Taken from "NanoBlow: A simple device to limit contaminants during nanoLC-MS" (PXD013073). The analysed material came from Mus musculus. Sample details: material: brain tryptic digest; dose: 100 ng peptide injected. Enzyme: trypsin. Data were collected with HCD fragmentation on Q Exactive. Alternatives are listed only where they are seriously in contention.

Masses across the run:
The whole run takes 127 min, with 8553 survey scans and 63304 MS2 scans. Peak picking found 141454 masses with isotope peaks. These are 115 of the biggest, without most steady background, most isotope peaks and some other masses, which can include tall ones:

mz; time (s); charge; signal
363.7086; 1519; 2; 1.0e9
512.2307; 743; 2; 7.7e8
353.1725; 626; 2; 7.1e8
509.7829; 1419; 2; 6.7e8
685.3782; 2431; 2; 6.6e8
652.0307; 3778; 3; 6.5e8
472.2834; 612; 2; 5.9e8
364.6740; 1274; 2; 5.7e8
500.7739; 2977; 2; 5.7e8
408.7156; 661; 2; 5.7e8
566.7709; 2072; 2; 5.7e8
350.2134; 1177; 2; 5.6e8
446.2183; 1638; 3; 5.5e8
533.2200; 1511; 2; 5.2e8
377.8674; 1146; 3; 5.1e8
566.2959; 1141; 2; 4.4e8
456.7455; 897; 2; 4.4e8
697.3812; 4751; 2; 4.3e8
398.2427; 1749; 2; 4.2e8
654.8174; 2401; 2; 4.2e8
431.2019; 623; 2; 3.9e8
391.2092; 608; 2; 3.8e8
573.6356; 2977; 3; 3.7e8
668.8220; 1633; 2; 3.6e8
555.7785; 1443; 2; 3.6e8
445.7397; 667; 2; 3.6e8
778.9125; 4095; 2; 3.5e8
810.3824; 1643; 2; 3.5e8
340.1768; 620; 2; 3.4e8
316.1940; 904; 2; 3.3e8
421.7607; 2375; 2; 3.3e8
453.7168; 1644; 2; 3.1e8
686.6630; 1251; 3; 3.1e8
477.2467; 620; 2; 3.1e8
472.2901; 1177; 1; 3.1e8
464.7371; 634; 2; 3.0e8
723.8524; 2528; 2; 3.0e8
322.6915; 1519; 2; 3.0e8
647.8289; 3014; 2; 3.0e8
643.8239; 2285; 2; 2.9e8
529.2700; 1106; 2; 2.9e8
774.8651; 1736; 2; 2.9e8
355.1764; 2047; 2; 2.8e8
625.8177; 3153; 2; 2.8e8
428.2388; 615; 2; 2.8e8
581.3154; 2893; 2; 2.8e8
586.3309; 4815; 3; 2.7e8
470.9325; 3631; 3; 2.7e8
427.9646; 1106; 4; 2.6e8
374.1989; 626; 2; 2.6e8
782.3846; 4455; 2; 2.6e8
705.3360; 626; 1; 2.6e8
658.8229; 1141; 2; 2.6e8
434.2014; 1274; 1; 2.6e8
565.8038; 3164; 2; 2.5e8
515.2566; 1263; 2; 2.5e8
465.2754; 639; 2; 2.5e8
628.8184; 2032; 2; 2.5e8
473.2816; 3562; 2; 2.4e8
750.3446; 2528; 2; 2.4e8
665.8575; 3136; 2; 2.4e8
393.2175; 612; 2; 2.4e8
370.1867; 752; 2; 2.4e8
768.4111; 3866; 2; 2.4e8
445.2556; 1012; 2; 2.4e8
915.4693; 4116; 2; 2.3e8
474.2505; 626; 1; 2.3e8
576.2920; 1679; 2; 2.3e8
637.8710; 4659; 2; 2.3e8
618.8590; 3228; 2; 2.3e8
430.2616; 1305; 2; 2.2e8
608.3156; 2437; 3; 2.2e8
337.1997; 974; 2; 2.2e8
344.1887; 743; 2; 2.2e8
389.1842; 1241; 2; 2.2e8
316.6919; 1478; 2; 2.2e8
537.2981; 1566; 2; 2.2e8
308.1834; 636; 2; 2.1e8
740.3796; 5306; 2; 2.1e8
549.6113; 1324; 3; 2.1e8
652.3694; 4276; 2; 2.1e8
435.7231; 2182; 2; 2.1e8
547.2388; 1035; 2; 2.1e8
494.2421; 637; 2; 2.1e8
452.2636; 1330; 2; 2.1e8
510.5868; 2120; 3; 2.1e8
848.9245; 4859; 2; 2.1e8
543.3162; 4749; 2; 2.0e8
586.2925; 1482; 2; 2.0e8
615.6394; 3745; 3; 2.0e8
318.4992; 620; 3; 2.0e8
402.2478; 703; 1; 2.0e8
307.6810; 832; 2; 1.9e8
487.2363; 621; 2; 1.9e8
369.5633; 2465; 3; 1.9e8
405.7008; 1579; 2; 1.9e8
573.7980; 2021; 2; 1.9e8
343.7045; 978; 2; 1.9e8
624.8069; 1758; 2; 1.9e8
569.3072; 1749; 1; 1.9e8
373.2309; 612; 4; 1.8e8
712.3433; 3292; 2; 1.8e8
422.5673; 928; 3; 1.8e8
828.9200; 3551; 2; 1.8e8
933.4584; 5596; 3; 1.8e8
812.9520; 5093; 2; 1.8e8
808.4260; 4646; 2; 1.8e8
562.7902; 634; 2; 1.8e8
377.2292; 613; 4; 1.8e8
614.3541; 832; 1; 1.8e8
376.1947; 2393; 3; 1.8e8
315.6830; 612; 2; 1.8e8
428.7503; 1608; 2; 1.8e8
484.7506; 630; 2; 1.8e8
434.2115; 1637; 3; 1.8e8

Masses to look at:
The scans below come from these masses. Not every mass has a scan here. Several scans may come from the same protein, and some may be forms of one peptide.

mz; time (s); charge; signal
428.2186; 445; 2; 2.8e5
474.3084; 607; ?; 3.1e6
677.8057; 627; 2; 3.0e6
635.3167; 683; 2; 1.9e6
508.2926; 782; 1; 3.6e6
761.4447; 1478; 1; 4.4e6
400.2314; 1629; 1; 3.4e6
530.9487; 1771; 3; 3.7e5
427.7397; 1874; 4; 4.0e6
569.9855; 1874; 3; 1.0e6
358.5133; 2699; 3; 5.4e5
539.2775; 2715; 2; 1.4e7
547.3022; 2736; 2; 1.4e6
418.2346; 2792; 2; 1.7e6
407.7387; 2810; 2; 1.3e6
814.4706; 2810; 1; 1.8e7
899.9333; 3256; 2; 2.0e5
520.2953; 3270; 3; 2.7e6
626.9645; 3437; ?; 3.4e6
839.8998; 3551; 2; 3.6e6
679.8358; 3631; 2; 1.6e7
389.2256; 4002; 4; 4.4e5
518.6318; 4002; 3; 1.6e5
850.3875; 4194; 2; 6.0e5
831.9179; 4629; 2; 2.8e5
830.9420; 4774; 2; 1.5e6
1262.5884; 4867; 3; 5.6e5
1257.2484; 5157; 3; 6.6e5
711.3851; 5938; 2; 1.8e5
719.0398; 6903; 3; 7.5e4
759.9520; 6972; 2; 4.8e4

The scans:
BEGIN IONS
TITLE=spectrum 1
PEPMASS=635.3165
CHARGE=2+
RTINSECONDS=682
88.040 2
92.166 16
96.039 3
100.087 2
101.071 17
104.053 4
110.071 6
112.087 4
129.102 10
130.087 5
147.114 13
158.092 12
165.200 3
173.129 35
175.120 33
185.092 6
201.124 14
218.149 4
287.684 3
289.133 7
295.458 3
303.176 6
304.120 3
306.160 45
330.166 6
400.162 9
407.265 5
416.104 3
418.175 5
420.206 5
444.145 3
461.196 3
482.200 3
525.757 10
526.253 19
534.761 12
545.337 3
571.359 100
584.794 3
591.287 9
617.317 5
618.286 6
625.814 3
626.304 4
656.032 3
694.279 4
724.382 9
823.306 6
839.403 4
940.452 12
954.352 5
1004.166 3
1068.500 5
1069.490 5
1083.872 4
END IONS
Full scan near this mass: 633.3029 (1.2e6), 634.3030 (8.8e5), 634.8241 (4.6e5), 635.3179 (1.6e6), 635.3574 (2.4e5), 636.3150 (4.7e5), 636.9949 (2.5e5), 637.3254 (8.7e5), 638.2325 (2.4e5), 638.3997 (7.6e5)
Call: TVQ[Deamidated]TDHNAVQR
Confidence in the match: 0.95
Peaks accounted for: 88.04 = Imm-D, 101.07 = Imm-Q, 110.07 = Imm-H, 112.09 = Imm-R-NH3, 158.09 = y1-NH3, 173.13 = a2, 175.12 = y1, 201.12 = b2, 303.18 = y2, 330.17 = b3, 420.21 = y7^2+, 526.25 = y9-H2O^2+, 584.79 = y10^2+, 626.30 = parent-H2O^2+, 724.38 = y6, 839.40 = y7, 940.45 = y8, 1069.49 = y9

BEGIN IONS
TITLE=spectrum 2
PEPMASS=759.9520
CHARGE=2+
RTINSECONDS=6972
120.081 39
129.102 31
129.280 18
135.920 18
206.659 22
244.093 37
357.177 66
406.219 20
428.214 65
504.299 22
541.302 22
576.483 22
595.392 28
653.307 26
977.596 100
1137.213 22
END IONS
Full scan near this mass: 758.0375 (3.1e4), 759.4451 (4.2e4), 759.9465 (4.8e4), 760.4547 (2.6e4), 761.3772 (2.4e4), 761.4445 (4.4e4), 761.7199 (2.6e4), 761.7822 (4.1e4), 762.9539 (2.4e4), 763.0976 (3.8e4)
Call: DQLALPWVPPLLR at M+1
Confidence in the match: 0.90
Peaks accounted for: 244.09 = b2, 357.18 = b3, 428.21 = b4, 541.30 = b5, 595.39 = y5, 977.60 = y8

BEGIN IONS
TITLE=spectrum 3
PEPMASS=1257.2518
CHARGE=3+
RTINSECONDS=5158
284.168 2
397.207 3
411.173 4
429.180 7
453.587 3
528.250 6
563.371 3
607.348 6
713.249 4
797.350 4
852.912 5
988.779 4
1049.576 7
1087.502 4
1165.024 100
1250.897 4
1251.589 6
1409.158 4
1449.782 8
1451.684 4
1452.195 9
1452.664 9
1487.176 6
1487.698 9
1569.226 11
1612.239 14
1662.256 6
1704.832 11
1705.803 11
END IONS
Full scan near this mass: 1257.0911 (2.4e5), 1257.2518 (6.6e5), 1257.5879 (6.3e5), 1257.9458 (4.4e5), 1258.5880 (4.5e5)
Call: EVMSVSYASTNLEWLHGC[Carbamidomethyl]PPPYHTFEEPTYVK at M+1
Confidence in the match: 0.15
Also possible: EVMSVSYASTN[Deamidated]LEWLHGC[Carbamidomethyl]PPPYHTFEEPTYVK [0.15]
Deamidation and a 13C precursor both add about 1 Da.
Peaks accounted for (best match): 429.18 = b4-H2O, 528.25 = b5-H2O, 607.35 = y5, 852.91 = y14^2+, 1451.68 = y24^2+, 1452.20 = y24^2+ isotope, 1452.66 = b25^2+, 1612.24 = y27^2+, 1704.83 = y14

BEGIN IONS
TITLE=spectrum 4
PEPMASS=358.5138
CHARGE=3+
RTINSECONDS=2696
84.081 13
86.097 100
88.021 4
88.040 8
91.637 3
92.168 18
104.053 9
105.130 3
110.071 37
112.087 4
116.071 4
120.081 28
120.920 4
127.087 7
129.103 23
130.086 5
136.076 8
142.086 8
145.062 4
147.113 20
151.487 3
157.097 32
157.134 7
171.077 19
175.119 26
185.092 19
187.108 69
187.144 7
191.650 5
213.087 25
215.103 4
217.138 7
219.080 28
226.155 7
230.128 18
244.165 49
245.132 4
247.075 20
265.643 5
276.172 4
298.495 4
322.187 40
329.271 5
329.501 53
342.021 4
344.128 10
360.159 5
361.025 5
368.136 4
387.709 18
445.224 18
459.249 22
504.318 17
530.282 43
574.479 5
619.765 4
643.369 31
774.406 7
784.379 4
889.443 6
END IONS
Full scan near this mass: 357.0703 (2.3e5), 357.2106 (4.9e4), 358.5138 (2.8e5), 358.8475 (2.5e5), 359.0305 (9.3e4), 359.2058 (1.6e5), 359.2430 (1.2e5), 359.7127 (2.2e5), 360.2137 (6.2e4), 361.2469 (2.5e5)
Call: SPDMLAHFR
Confidence in the match: 0.99
Peaks accounted for: 86.10 = Imm-L/I, 88.04 = Imm-D, 104.05 = Imm-M, 110.07 = Imm-H, 112.09 = Imm-R-NH3, 120.08 = Imm-F, 157.10 = a2, 175.12 = y1, 185.09 = b2, 213.09 = internal PD, 217.14 = internal ML-CO, 219.08 = internal DM-CO, 230.13 = y3^2+, 245.13 = internal ML, 247.08 = internal DM, 265.64 = y4^2+, 322.19 = y2, 329.50 = y8^3+, 344.13 = internal PDM, 360.16 = internal DML, 387.71 = y6^2+, 445.22 = y7^2+, 459.25 = y3, 530.28 = y4, 643.37 = y5, 774.41 = y6, 889.44 = y7

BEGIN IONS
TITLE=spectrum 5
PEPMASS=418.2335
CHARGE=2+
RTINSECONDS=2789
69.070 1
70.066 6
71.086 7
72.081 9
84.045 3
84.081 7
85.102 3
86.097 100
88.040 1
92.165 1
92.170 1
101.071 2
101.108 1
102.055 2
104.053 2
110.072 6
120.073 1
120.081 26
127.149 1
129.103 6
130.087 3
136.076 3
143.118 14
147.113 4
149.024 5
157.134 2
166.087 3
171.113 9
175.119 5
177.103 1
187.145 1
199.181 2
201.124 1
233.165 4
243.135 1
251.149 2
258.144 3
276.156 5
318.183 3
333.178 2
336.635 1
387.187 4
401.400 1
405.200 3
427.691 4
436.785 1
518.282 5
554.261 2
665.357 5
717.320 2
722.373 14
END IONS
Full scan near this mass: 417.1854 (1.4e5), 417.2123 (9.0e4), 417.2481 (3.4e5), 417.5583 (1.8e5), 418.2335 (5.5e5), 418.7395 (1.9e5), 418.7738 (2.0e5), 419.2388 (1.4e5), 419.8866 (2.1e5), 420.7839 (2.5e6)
Call: LGFLEEK
Confidence in the match: 0.99
Peaks accounted for: 84.05 = Imm-E-H2O, 84.08 = Imm-K-NH3, 86.10 = Imm-L/I, 101.11 = Imm-K, 102.06 = Imm-E, 120.08 = Imm-F, 129.10 = y1-H2O, 130.09 = y1-NH3, 143.12 = a2, 147.11 = y1, 171.11 = b2, 243.14 = internal LE, 258.14 = y2-H2O, 276.16 = y2, 318.18 = b3, 333.18 = y5^2+, 387.19 = y3-H2O, 405.20 = y3, 518.28 = y4, 665.36 = y5, 722.37 = y6

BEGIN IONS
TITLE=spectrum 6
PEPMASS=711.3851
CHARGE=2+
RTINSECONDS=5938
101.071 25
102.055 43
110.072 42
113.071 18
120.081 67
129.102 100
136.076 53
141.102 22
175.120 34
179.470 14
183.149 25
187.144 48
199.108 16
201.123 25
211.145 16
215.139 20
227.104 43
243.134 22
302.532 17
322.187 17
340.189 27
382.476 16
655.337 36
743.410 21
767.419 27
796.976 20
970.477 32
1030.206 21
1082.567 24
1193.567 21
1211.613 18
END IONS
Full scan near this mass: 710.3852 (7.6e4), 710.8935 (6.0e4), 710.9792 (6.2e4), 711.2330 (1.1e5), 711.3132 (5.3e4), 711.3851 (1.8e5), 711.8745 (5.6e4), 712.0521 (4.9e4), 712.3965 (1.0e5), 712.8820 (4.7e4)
Call: LPELSDLGQFFR
Confidence in the match: 0.90
Peaks accounted for: 101.07 = Imm-Q, 102.06 = Imm-E, 120.08 = Imm-F, 175.12 = y1, 183.15 = a2, 211.15 = b2, 322.19 = y2, 340.19 = b3, 655.34 = b6, 767.42 = y6, 1082.57 = y9, 1211.61 = y10

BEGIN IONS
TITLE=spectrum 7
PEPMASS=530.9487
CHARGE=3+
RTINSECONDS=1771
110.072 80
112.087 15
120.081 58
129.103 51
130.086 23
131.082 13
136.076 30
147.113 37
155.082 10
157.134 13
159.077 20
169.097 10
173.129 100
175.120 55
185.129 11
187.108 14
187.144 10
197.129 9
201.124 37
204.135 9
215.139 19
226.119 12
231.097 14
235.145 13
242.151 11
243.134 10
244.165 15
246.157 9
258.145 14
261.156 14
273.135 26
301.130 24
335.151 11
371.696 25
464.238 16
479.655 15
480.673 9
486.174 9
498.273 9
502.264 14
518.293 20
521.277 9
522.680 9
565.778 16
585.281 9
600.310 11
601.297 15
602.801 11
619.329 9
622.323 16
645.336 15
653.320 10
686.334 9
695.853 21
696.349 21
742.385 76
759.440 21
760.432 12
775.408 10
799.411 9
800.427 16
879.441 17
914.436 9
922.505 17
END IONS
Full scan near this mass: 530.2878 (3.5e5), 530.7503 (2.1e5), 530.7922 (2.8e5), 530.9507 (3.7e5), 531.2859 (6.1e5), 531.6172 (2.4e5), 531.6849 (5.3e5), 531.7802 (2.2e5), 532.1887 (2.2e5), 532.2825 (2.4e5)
Call: SLFINHHPPGQTSR
Confidence in the match: 0.99
Peaks accounted for: 110.07 = Imm-H, 112.09 = Imm-R-NH3, 120.08 = Imm-F, 155.08 = internal PG, 173.13 = a2, 175.12 = y1, 201.12 = b2, 371.70 = y7^2+, 464.24 = y12^3+, 565.78 = y10^2+, 622.32 = y11^2+, 645.34 = y6, 695.85 = y12^2+, 696.35 = y12^2+ isotope, 742.39 = y7, 879.44 = y8

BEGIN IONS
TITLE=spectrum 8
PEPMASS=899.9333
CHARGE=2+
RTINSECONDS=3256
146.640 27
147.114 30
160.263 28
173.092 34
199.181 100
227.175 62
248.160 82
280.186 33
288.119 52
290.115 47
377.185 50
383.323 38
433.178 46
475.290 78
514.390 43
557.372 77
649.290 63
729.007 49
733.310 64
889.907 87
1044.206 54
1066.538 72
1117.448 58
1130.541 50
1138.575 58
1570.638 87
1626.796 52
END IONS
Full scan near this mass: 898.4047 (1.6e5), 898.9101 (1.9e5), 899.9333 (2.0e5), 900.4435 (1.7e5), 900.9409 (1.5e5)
Call: TAN[Deamidated]C[Carbamidomethyl]TLANTNYVNITK
Confidence in the match: 0.65
Also possible: TANC[Carbamidomethyl]TLANTN[Deamidated]YVNITK [0.05]; TANC[Carbamidomethyl]TLAN[Deamidated]TNYVNITK [0.05]
The fragments leave the site open.
Peaks accounted for (best match): 147.11 = y1, 173.09 = b2, 248.16 = y2, 288.12 = b3, 377.19 = internal NYV, 475.29 = y4, 733.31 = b7, 1066.54 = y9, 1626.80 = y14

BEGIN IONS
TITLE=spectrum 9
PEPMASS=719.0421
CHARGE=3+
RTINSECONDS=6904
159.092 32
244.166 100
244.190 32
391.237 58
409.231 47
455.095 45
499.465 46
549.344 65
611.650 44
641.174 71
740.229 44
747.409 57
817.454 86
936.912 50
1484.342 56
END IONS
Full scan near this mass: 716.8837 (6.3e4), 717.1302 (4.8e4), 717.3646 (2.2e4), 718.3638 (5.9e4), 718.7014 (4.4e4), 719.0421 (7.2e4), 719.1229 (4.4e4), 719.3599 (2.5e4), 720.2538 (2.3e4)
Call: not identified

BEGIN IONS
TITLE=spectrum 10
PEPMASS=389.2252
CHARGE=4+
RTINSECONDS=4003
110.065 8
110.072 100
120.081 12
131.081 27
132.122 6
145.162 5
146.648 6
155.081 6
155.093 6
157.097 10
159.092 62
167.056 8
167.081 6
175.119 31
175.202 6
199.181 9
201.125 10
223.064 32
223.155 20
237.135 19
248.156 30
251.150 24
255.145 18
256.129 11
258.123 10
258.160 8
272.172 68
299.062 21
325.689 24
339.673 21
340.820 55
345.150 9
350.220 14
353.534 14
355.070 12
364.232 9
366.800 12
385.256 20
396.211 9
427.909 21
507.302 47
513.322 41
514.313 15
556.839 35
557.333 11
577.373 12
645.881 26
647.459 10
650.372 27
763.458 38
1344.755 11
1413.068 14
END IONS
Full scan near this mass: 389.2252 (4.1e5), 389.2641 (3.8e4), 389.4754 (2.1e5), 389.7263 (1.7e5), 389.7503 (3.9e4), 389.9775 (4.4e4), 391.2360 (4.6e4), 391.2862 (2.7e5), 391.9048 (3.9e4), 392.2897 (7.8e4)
Call: PSAWVHLLHQLPR
Confidence in the match: 0.99
Peaks accounted for: 110.07 = Imm-H, 157.10 = a2, 159.09 = Imm-W, 167.08 = b2-H2O, 175.12 = y1, 223.16 = internal HL-CO, 237.14 = internal VH, 251.15 = internal HL, 255.15 = y2-NH3, 256.13 = b3, 258.12 = internal AW, 272.17 = y2, 325.69 = y5^2+, 339.67 = b6^2+, 350.22 = internal VHL, 364.23 = internal HLL, 385.26 = y3, 396.21 = b7^2+, 507.30 = y8^2+, 556.84 = y9^2+, 650.37 = y5, 763.46 = y6

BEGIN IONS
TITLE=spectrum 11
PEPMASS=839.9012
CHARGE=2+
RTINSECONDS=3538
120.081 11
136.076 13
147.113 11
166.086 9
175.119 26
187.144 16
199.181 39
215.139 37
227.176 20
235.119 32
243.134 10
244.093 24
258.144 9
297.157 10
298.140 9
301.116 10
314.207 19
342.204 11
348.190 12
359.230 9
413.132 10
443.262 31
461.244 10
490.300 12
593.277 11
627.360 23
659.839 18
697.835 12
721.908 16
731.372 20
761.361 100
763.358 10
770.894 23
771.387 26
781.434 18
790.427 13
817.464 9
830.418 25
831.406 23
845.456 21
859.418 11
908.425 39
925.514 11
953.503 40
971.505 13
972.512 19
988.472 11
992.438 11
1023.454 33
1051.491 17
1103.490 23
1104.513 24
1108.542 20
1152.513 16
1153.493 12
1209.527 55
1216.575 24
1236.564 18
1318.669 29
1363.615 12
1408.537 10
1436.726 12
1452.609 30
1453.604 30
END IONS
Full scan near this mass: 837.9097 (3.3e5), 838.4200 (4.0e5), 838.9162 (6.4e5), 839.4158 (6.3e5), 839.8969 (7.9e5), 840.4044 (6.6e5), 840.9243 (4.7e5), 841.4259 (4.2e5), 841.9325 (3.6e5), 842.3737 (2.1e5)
Call: ILDQGEDFPASEMAR
Confidence in the match: 0.99
Peaks accounted for: 120.08 = Imm-F, 175.12 = y1, 199.18 = a2, 227.18 = b2, 301.12 = internal DQG, 314.21 = a3, 342.20 = b3, 593.28 = y5, 761.36 = y7, 908.43 = y8, 1023.45 = y9, 1152.51 = y10, 1209.53 = y11, 1452.61 = y13, 1453.60 = y13 isotope

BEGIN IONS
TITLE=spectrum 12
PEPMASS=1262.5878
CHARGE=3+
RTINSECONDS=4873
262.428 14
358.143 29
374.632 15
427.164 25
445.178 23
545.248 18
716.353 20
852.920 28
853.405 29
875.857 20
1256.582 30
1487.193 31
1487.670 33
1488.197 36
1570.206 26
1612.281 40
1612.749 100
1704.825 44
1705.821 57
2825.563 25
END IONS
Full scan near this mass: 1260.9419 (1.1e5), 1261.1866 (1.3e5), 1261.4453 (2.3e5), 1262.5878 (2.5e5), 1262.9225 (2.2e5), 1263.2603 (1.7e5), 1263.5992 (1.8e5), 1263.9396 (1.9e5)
Call: EVM[Oxidation]SVSYASTN[Deamidated]LEWLHGC[Carbamidomethyl]PPPYHTFEEPTYVK
Confidence in the match: 0.30
Also possible: EVM[Oxidation]SVSYASTNLEWLHGC[Carbamidomethyl]PPPYHTFEEPTYVK at M+1 [0.15]
Deamidation and a 13C precursor both add about 1 Da.
Peaks accounted for (best match): 358.14 = b3-H2O, 445.18 = b4-H2O, 852.92 = y14^2+, 1256.58 = parent-H2O^3+, 1487.67 = y25^2+, 1612.75 = y27^2+, 1704.83 = y14, 1705.82 = y29^2+

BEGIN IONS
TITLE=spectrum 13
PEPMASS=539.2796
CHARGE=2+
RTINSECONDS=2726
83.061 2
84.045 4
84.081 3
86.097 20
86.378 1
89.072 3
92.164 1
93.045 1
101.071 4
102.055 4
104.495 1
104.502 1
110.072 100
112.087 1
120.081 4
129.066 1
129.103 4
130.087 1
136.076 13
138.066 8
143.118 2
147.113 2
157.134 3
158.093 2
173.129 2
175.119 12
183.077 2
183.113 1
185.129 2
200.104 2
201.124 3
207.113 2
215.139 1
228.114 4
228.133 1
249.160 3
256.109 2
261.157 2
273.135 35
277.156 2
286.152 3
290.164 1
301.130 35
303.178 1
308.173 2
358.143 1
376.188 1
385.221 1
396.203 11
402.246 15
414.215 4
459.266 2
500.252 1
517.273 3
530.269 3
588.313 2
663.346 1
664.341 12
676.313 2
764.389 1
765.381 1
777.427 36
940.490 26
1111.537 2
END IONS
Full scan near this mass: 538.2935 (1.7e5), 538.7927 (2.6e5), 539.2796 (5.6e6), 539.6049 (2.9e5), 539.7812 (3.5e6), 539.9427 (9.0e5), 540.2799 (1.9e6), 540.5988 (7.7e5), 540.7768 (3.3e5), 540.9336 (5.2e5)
Call: HYLFDVQR
Confidence in the match: 0.99
Peaks accounted for: 84.05 = Imm-Q-NH3, 86.10 = Imm-L/I, 101.07 = Imm-Q, 110.07 = Imm-H, 112.09 = Imm-R-NH3, 120.08 = Imm-F, 136.08 = Imm-Y, 158.09 = y1-NH3, 175.12 = y1, 228.13 = internal VQ, 249.16 = internal YL-CO, 273.14 = a2, 277.16 = internal YL, 286.15 = y2-NH3, 301.13 = b2, 303.18 = y2, 376.19 = internal LFD, 385.22 = y3-NH3, 396.20 = b3-H2O, 402.25 = y3, 414.22 = b3, 500.25 = y4-NH3, 517.27 = y4, 530.27 = parent-H2O^2+, 664.34 = y5, 676.31 = b5, 777.43 = y6, 940.49 = y7

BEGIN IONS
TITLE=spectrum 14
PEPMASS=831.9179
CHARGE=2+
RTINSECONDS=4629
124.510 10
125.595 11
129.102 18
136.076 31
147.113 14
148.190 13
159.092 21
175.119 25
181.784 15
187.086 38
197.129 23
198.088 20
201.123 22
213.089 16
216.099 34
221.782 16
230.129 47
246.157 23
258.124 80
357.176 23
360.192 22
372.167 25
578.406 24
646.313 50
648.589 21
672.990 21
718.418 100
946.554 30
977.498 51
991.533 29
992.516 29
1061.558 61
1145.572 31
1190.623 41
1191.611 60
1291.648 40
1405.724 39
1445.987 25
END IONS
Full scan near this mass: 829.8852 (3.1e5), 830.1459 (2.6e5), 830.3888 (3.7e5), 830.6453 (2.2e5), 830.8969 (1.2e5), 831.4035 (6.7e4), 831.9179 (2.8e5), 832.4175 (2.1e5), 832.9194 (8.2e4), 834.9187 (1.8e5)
Call: AWNTEDDLPVYLAR
Confidence in the match: 0.99
Peaks accounted for: 136.08 = Imm-Y, 159.09 = Imm-W, 175.12 = y1, 197.13 = internal PV, 198.09 = internal NT-H2O, 216.10 = internal NT, 230.13 = a2, 246.16 = y2, 258.12 = b2, 360.19 = internal PVY, 372.17 = b3, 718.42 = y6, 946.55 = y8, 1061.56 = y9, 1190.62 = y10, 1291.65 = y11, 1405.72 = y12

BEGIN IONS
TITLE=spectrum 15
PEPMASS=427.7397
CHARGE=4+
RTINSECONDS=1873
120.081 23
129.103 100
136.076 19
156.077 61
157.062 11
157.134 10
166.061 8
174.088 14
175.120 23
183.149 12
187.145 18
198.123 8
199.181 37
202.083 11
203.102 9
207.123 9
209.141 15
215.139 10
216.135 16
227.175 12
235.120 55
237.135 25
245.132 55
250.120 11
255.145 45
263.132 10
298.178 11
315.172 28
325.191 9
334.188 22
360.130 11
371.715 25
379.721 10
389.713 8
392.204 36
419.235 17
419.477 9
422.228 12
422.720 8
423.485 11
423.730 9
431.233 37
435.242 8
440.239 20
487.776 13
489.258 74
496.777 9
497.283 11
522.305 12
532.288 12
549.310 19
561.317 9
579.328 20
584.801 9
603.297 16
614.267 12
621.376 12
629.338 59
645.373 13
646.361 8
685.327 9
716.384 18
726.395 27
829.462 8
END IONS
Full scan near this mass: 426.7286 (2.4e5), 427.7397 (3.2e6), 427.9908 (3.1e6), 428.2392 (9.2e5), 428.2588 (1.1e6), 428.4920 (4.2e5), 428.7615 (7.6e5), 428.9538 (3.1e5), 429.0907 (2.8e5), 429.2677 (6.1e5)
Call: NSKPIHTTILNPHVH
Confidence in the match: 0.99
Peaks accounted for: 156.08 = y1, 174.09 = a2, 202.08 = b2, 237.14 = y2-H2O, 245.13 = y4^2+, 255.15 = y2, 334.19 = internal PHV, 389.71 = b7^2+, 392.20 = y3, 423.49 = parent-NH3^4+, 431.23 = b8-H2O^2+, 440.24 = b8^2+, 487.78 = b9-H2O^2+, 489.26 = y4, 496.78 = b9^2+, 522.31 = b5-H2O, 603.30 = y5, 716.38 = y6, 829.46 = y7

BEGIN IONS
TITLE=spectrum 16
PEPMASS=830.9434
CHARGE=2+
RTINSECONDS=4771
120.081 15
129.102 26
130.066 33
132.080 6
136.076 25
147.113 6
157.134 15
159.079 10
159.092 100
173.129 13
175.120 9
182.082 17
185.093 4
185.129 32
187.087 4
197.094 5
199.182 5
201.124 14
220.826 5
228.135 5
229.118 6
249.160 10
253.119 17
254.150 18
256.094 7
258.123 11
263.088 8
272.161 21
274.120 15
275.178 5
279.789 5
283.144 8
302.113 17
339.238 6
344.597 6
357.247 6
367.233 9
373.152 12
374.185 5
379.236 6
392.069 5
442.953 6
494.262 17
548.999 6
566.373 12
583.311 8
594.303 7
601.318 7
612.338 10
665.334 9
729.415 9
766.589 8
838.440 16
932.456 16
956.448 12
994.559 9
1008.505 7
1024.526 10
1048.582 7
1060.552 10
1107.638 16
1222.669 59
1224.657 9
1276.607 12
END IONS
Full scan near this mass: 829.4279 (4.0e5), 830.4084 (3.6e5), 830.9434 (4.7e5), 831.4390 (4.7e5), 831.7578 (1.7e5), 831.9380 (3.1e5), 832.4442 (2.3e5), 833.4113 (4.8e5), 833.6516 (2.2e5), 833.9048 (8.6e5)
Call: LASLSEKPPAIDWAY
Confidence in the match: 0.99
Peaks accounted for: 136.08 = Imm-Y, 157.13 = a2, 159.09 = Imm-W, 173.13 = internal SL-CO, 182.08 = y1, 185.13 = b2, 201.12 = internal SL, 229.12 = internal ID, 253.12 = y2, 254.15 = b3-H2O, 258.12 = internal WA, 272.16 = b3, 274.12 = internal DW-CO, 302.11 = internal DW, 367.23 = b4-H2O, 373.15 = internal DWA, 379.24 = internal PPAI, 494.26 = internal PPAID, 583.31 = b6-H2O, 601.32 = b6, 729.42 = b7, 932.46 = y8, 994.56 = b10, 1060.55 = y9, 1107.64 = b11, 1222.67 = b12

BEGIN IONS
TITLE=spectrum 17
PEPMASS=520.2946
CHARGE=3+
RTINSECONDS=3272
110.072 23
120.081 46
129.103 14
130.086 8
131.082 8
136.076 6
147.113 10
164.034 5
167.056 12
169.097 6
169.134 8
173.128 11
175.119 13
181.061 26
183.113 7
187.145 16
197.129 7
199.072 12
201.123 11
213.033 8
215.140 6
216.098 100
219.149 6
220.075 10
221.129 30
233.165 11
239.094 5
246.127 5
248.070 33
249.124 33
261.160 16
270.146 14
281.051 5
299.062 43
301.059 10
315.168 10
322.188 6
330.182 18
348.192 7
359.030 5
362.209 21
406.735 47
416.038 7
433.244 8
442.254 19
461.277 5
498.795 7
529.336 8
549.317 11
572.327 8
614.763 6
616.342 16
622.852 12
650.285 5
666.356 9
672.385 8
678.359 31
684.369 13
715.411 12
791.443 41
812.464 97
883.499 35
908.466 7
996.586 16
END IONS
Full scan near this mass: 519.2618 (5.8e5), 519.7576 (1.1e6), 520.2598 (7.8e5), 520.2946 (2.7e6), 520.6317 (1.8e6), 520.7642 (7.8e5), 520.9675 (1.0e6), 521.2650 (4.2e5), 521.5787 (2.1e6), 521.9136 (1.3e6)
Call: SQVTFLAPVTRPDK
Confidence in the match: 0.99
Peaks accounted for: 120.08 = Imm-F, 129.10 = y1-H2O, 130.09 = y1-NH3, 147.11 = y1, 169.10 = internal AP, 169.13 = internal PV-CO, 173.13 = internal VT-CO, 183.11 = internal VT-H2O, 197.13 = internal PV, 199.07 = b2-NH3, 201.12 = internal VT, 216.10 = b2, 221.13 = internal TF-CO, 233.17 = internal FL-CO, 249.12 = internal TF, 261.16 = internal FL, 315.17 = b3, 330.18 = internal VTF-H2O, 348.19 = internal VTF, 362.21 = internal TFL, 406.74 = y7^2+, 433.24 = y8-H2O^2+, 442.25 = y8^2+, 461.28 = internal VTFL, 498.80 = y9^2+, 572.33 = y10^2+, 616.34 = y5, 622.85 = y11^2+, 666.36 = internal PVTRPD, 672.39 = y12^2+, 715.41 = y6, 812.46 = y7, 883.50 = y8, 996.59 = y9

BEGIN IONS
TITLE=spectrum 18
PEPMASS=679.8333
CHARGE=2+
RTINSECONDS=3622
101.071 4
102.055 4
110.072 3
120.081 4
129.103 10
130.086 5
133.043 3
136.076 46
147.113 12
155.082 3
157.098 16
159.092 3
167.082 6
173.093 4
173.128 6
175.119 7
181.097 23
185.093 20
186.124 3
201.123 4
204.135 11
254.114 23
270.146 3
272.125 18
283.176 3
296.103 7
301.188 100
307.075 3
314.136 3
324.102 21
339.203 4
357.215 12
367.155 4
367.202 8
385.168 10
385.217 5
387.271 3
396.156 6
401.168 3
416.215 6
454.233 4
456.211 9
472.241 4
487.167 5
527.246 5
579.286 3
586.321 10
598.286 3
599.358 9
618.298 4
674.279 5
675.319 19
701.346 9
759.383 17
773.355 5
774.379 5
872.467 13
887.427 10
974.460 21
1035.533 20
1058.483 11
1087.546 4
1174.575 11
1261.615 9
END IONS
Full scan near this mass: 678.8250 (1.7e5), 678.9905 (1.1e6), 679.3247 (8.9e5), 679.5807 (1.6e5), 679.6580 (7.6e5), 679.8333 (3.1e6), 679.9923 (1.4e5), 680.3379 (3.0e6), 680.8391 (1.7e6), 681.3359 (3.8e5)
Call: PSSISWDGLDPGK
Confidence in the match: 0.99
Peaks accounted for: 129.10 = y1-H2O, 130.09 = y1-NH3, 147.11 = y1, 155.08 = internal PG, 157.10 = a2, 159.09 = Imm-W, 167.08 = b2-H2O, 173.13 = internal SI-CO, 185.09 = b2, 186.12 = y2-H2O, 201.12 = internal SI, 204.14 = y2, 254.11 = b3-H2O, 272.13 = b3, 283.18 = y3-H2O, 301.19 = y3, 367.20 = b4-H2O, 401.17 = internal DGLD, 416.22 = y4, 454.23 = b5-H2O, 472.24 = b5, 586.32 = y6, 701.35 = y7, 773.36 = b7, 887.43 = y8, 974.46 = y9, 1058.48 = b10, 1087.55 = y10, 1174.58 = y11, 1261.62 = y12

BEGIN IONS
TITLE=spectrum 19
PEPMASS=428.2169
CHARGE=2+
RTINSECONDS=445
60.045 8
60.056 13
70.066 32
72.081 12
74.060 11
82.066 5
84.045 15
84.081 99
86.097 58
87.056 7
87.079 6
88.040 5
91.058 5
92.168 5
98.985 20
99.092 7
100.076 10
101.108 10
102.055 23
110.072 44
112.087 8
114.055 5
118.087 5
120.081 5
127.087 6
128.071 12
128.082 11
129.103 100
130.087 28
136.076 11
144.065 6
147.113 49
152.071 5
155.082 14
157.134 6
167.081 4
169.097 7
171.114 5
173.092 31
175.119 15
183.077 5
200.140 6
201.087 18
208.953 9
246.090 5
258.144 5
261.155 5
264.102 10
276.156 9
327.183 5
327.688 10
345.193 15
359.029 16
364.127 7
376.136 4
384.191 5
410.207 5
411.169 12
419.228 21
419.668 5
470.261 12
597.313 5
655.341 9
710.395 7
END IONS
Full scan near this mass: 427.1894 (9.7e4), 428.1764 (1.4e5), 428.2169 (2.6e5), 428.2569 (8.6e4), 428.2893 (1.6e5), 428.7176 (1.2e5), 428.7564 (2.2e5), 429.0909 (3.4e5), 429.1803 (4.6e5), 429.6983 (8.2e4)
Call: AEELHEK
Confidence in the match: 0.85
Peaks accounted for: 84.05 = Imm-E-H2O, 84.08 = Imm-K-NH3, 86.10 = Imm-L/I, 101.11 = Imm-K, 102.06 = Imm-E, 110.07 = Imm-H, 129.10 = y1-H2O, 130.09 = y1-NH3, 147.11 = y1, 173.09 = a2, 183.08 = b2-H2O, 201.09 = b2, 258.14 = y2-H2O, 276.16 = y2, 655.34 = y5

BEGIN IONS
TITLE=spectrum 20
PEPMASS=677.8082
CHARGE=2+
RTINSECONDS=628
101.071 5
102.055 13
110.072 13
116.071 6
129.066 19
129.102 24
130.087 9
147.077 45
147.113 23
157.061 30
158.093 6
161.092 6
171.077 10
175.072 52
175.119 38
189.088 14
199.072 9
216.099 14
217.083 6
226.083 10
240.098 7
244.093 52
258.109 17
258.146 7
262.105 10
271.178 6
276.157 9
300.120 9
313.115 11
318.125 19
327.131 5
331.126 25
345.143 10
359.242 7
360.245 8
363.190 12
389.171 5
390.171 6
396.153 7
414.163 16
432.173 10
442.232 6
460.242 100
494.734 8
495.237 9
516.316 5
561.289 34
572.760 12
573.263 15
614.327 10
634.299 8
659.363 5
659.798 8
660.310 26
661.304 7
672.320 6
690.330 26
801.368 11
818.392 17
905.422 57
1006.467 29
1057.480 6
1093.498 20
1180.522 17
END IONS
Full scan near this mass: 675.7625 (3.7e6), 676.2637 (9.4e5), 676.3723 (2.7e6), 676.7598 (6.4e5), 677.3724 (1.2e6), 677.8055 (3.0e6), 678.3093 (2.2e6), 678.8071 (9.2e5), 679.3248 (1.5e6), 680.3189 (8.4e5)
Call: SSSSTSQETPSEK
Confidence in the match: 0.99
Peaks accounted for: 101.07 = Imm-Q, 102.06 = Imm-E, 129.10 = y1-H2O, 130.09 = y1-NH3, 147.08 = a2, 147.11 = y1, 157.06 = b2-H2O, 161.09 = internal ST-CO, 171.08 = internal ST-H2O, 175.07 = b2, 189.09 = internal ST, 199.07 = internal SE-H2O, 216.10 = internal SQ, 217.08 = internal SE, 240.10 = internal QE-H2O, 244.09 = b3-H2O, 258.11 = internal QE, 258.15 = y2-H2O, 262.11 = b3, 276.16 = y2, 327.13 = internal SQE-H2O, 331.13 = b4-H2O, 345.14 = internal SQE, 363.19 = y3, 432.17 = b5-H2O, 442.23 = y4-H2O, 460.24 = y4, 494.73 = y9-H2O^2+, 495.24 = y9-H2O^2+ isotope, 561.29 = y5, 672.32 = y6-H2O, 690.33 = y6, 801.37 = y7-NH3, 818.39 = y7, 905.42 = y8, 1006.47 = y9, 1093.50 = y10, 1180.52 = y11

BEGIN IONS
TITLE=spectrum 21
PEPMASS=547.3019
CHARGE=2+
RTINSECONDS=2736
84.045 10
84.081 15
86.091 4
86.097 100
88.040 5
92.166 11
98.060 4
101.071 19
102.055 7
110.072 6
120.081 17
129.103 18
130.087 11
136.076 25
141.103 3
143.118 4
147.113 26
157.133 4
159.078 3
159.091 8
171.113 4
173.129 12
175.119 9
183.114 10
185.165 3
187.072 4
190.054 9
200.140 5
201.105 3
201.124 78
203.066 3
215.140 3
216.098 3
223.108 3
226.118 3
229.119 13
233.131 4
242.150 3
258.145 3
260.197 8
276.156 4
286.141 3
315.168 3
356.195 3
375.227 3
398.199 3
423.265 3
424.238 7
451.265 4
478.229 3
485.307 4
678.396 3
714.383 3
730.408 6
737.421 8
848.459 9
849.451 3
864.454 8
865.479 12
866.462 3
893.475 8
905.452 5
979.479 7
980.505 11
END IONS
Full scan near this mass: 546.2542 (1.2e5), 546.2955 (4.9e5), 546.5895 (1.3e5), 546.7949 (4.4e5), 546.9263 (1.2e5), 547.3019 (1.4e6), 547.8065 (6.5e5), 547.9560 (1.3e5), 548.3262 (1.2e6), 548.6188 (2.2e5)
Call: LSYNQLVEK
Confidence in the match: 0.99
Peaks accounted for: 84.05 = Imm-E-H2O, 84.08 = Imm-K-NH3, 86.10 = Imm-L/I, 101.07 = Imm-Q, 102.06 = Imm-E, 129.10 = y1-H2O, 130.09 = y1-NH3, 136.08 = Imm-Y, 147.11 = y1, 173.13 = a2, 183.11 = b2-H2O, 201.12 = b2, 229.12 = internal VE, 242.15 = internal QL, 258.15 = y2-H2O, 276.16 = y2, 356.20 = internal NQL, 375.23 = y3, 478.23 = b4, 730.41 = y6, 893.48 = y7, 980.51 = y8

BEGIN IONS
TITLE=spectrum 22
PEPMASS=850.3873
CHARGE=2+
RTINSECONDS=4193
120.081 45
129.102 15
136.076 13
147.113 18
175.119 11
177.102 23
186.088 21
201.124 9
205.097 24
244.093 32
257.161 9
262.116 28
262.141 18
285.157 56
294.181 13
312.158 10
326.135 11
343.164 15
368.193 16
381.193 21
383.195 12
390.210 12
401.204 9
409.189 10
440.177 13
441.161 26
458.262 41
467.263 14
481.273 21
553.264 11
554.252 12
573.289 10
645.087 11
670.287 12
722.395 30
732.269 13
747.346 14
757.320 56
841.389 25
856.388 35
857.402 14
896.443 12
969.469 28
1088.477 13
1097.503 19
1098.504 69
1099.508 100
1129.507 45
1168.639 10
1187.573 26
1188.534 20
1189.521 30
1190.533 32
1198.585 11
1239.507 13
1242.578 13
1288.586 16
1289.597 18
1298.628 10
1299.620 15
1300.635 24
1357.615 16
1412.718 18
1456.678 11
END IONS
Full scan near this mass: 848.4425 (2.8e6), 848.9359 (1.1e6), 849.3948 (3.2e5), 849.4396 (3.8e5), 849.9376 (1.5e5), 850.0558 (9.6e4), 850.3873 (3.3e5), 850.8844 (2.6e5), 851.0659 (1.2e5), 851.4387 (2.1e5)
Call: QDVDLC[Carbamidomethyl]LVSSC[Carbamidomethyl]EFK
Confidence in the match: 0.99
Peaks accounted for: 120.08 = Imm-F, 129.10 = y1-H2O, 147.11 = y1, 244.09 = b2, 294.18 = y2, 326.14 = b3-NH3, 343.16 = b3, 440.18 = b4-H2O, 441.16 = b4-NH3, 553.26 = b5-H2O, 554.25 = b5-NH3, 670.29 = y5, 757.32 = y6, 841.39 = parent-H2O^2+, 856.39 = y7, 969.47 = y8, 1099.51 = b10-H2O, 1129.51 = y9, 1242.58 = y10, 1357.62 = y11, 1456.68 = y12

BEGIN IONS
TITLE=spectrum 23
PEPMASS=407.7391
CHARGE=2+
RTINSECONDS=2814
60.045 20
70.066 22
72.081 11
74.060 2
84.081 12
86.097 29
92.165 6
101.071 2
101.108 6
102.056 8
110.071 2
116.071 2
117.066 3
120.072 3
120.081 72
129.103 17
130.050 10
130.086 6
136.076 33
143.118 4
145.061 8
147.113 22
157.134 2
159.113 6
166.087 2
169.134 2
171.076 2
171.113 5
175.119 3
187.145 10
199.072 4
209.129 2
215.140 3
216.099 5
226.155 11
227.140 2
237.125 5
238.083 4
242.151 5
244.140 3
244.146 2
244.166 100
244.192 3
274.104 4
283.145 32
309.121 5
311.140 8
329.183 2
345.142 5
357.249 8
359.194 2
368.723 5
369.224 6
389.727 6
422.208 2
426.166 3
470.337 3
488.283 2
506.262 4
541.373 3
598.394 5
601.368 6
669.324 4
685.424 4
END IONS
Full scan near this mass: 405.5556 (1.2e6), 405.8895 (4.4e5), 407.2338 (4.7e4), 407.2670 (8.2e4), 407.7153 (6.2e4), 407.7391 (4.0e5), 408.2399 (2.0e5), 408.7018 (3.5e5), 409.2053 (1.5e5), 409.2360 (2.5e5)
Call: EAGSILPK
Confidence in the match: 0.95
Peaks accounted for: 60.05 = Imm-S, 70.07 = Imm-P, 84.08 = Imm-K-NH3, 86.10 = Imm-L/I, 101.11 = Imm-K, 102.06 = a1, 129.10 = y1-H2O, 130.09 = y1-NH3, 147.11 = y1, 216.10 = internal AGS, 226.16 = y2-H2O, 227.14 = y2-NH3, 244.17 = y2, 329.18 = internal AGSI, 345.14 = b4, 357.25 = y3, 470.34 = y4, 685.42 = y7

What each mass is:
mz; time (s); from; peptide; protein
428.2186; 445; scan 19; AEELHEK; Ptpn5
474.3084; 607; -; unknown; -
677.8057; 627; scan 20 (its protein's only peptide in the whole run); SSSSTSQETPSEK; Fam210a (rests on one peptide)
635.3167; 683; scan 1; TVQ[Deamidated]TDHNAVQR; Ap1g1
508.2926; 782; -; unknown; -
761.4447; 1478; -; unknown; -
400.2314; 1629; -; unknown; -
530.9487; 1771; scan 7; SLFINHHPPGQTSR; Ccny
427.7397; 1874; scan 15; NSKPIHTTILNPHVH; Camk2b (or a close relative)
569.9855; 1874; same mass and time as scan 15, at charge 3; NSKPIHTTILNPHVH; Camk2b (or a close relative)
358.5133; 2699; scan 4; SPDMLAHFR; Ap1g1
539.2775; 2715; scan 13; HYLFDVQR; Atp5pb
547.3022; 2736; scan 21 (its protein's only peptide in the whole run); LSYNQLVEK; Mindy1 (rests on one peptide)
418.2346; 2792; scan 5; LGFLEEK; Dpp6
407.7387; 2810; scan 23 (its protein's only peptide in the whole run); EAGSILPK; Ctsr (rests on one peptide)
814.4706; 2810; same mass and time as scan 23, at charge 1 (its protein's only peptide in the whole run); EAGSILPK; Ctsr (rests on one peptide)
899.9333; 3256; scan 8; TAN[Deamidated]C[Carbamidomethyl]TLANTNYVNITK (uncertain); Kcna2, if the peptide is right
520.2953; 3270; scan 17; SQVTFLAPVTRPDK; Fahd2a
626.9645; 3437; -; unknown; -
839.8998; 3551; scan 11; ILDQGEDFPASEMAR; Erp29
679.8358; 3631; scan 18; PSSISWDGLDPGK; Pebp1
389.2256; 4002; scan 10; PSAWVHLLHQLPR; Ttyh1
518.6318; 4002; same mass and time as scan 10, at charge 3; PSAWVHLLHQLPR; Ttyh1
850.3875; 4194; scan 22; QDVDLC[Carbamidomethyl]LVSSC[Carbamidomethyl]EFK; Map1b
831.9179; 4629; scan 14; AWNTEDDLPVYLAR; Crmp1
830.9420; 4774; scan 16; LASLSEKPPAIDWAY; Atp5pd
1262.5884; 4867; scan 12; EVM[Oxidation]SVSYASTN[Deamidated]LEWLHGC[Carbamidomethyl]PPPYHTFEEPTYVK (only a guess); Mtco1, if the peptide is right
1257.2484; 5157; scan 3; EVMSVSYASTNLEWLHGC[Carbamidomethyl]PPPYHTFEEPTYVK at M+1 (only a guess); Mtco1, if the peptide is right
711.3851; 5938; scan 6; LPELSDLGQFFR; Acsl6
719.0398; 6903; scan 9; unknown; -
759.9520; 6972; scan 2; DQLALPWVPPLLR at M+1; -

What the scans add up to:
- Scans 1 and 4: 2 peptides of AP-1 complex subunit gamma-1 (Ap1g1, P22892). These scans cover residues 205-213 and 335-345 of its 822 residues.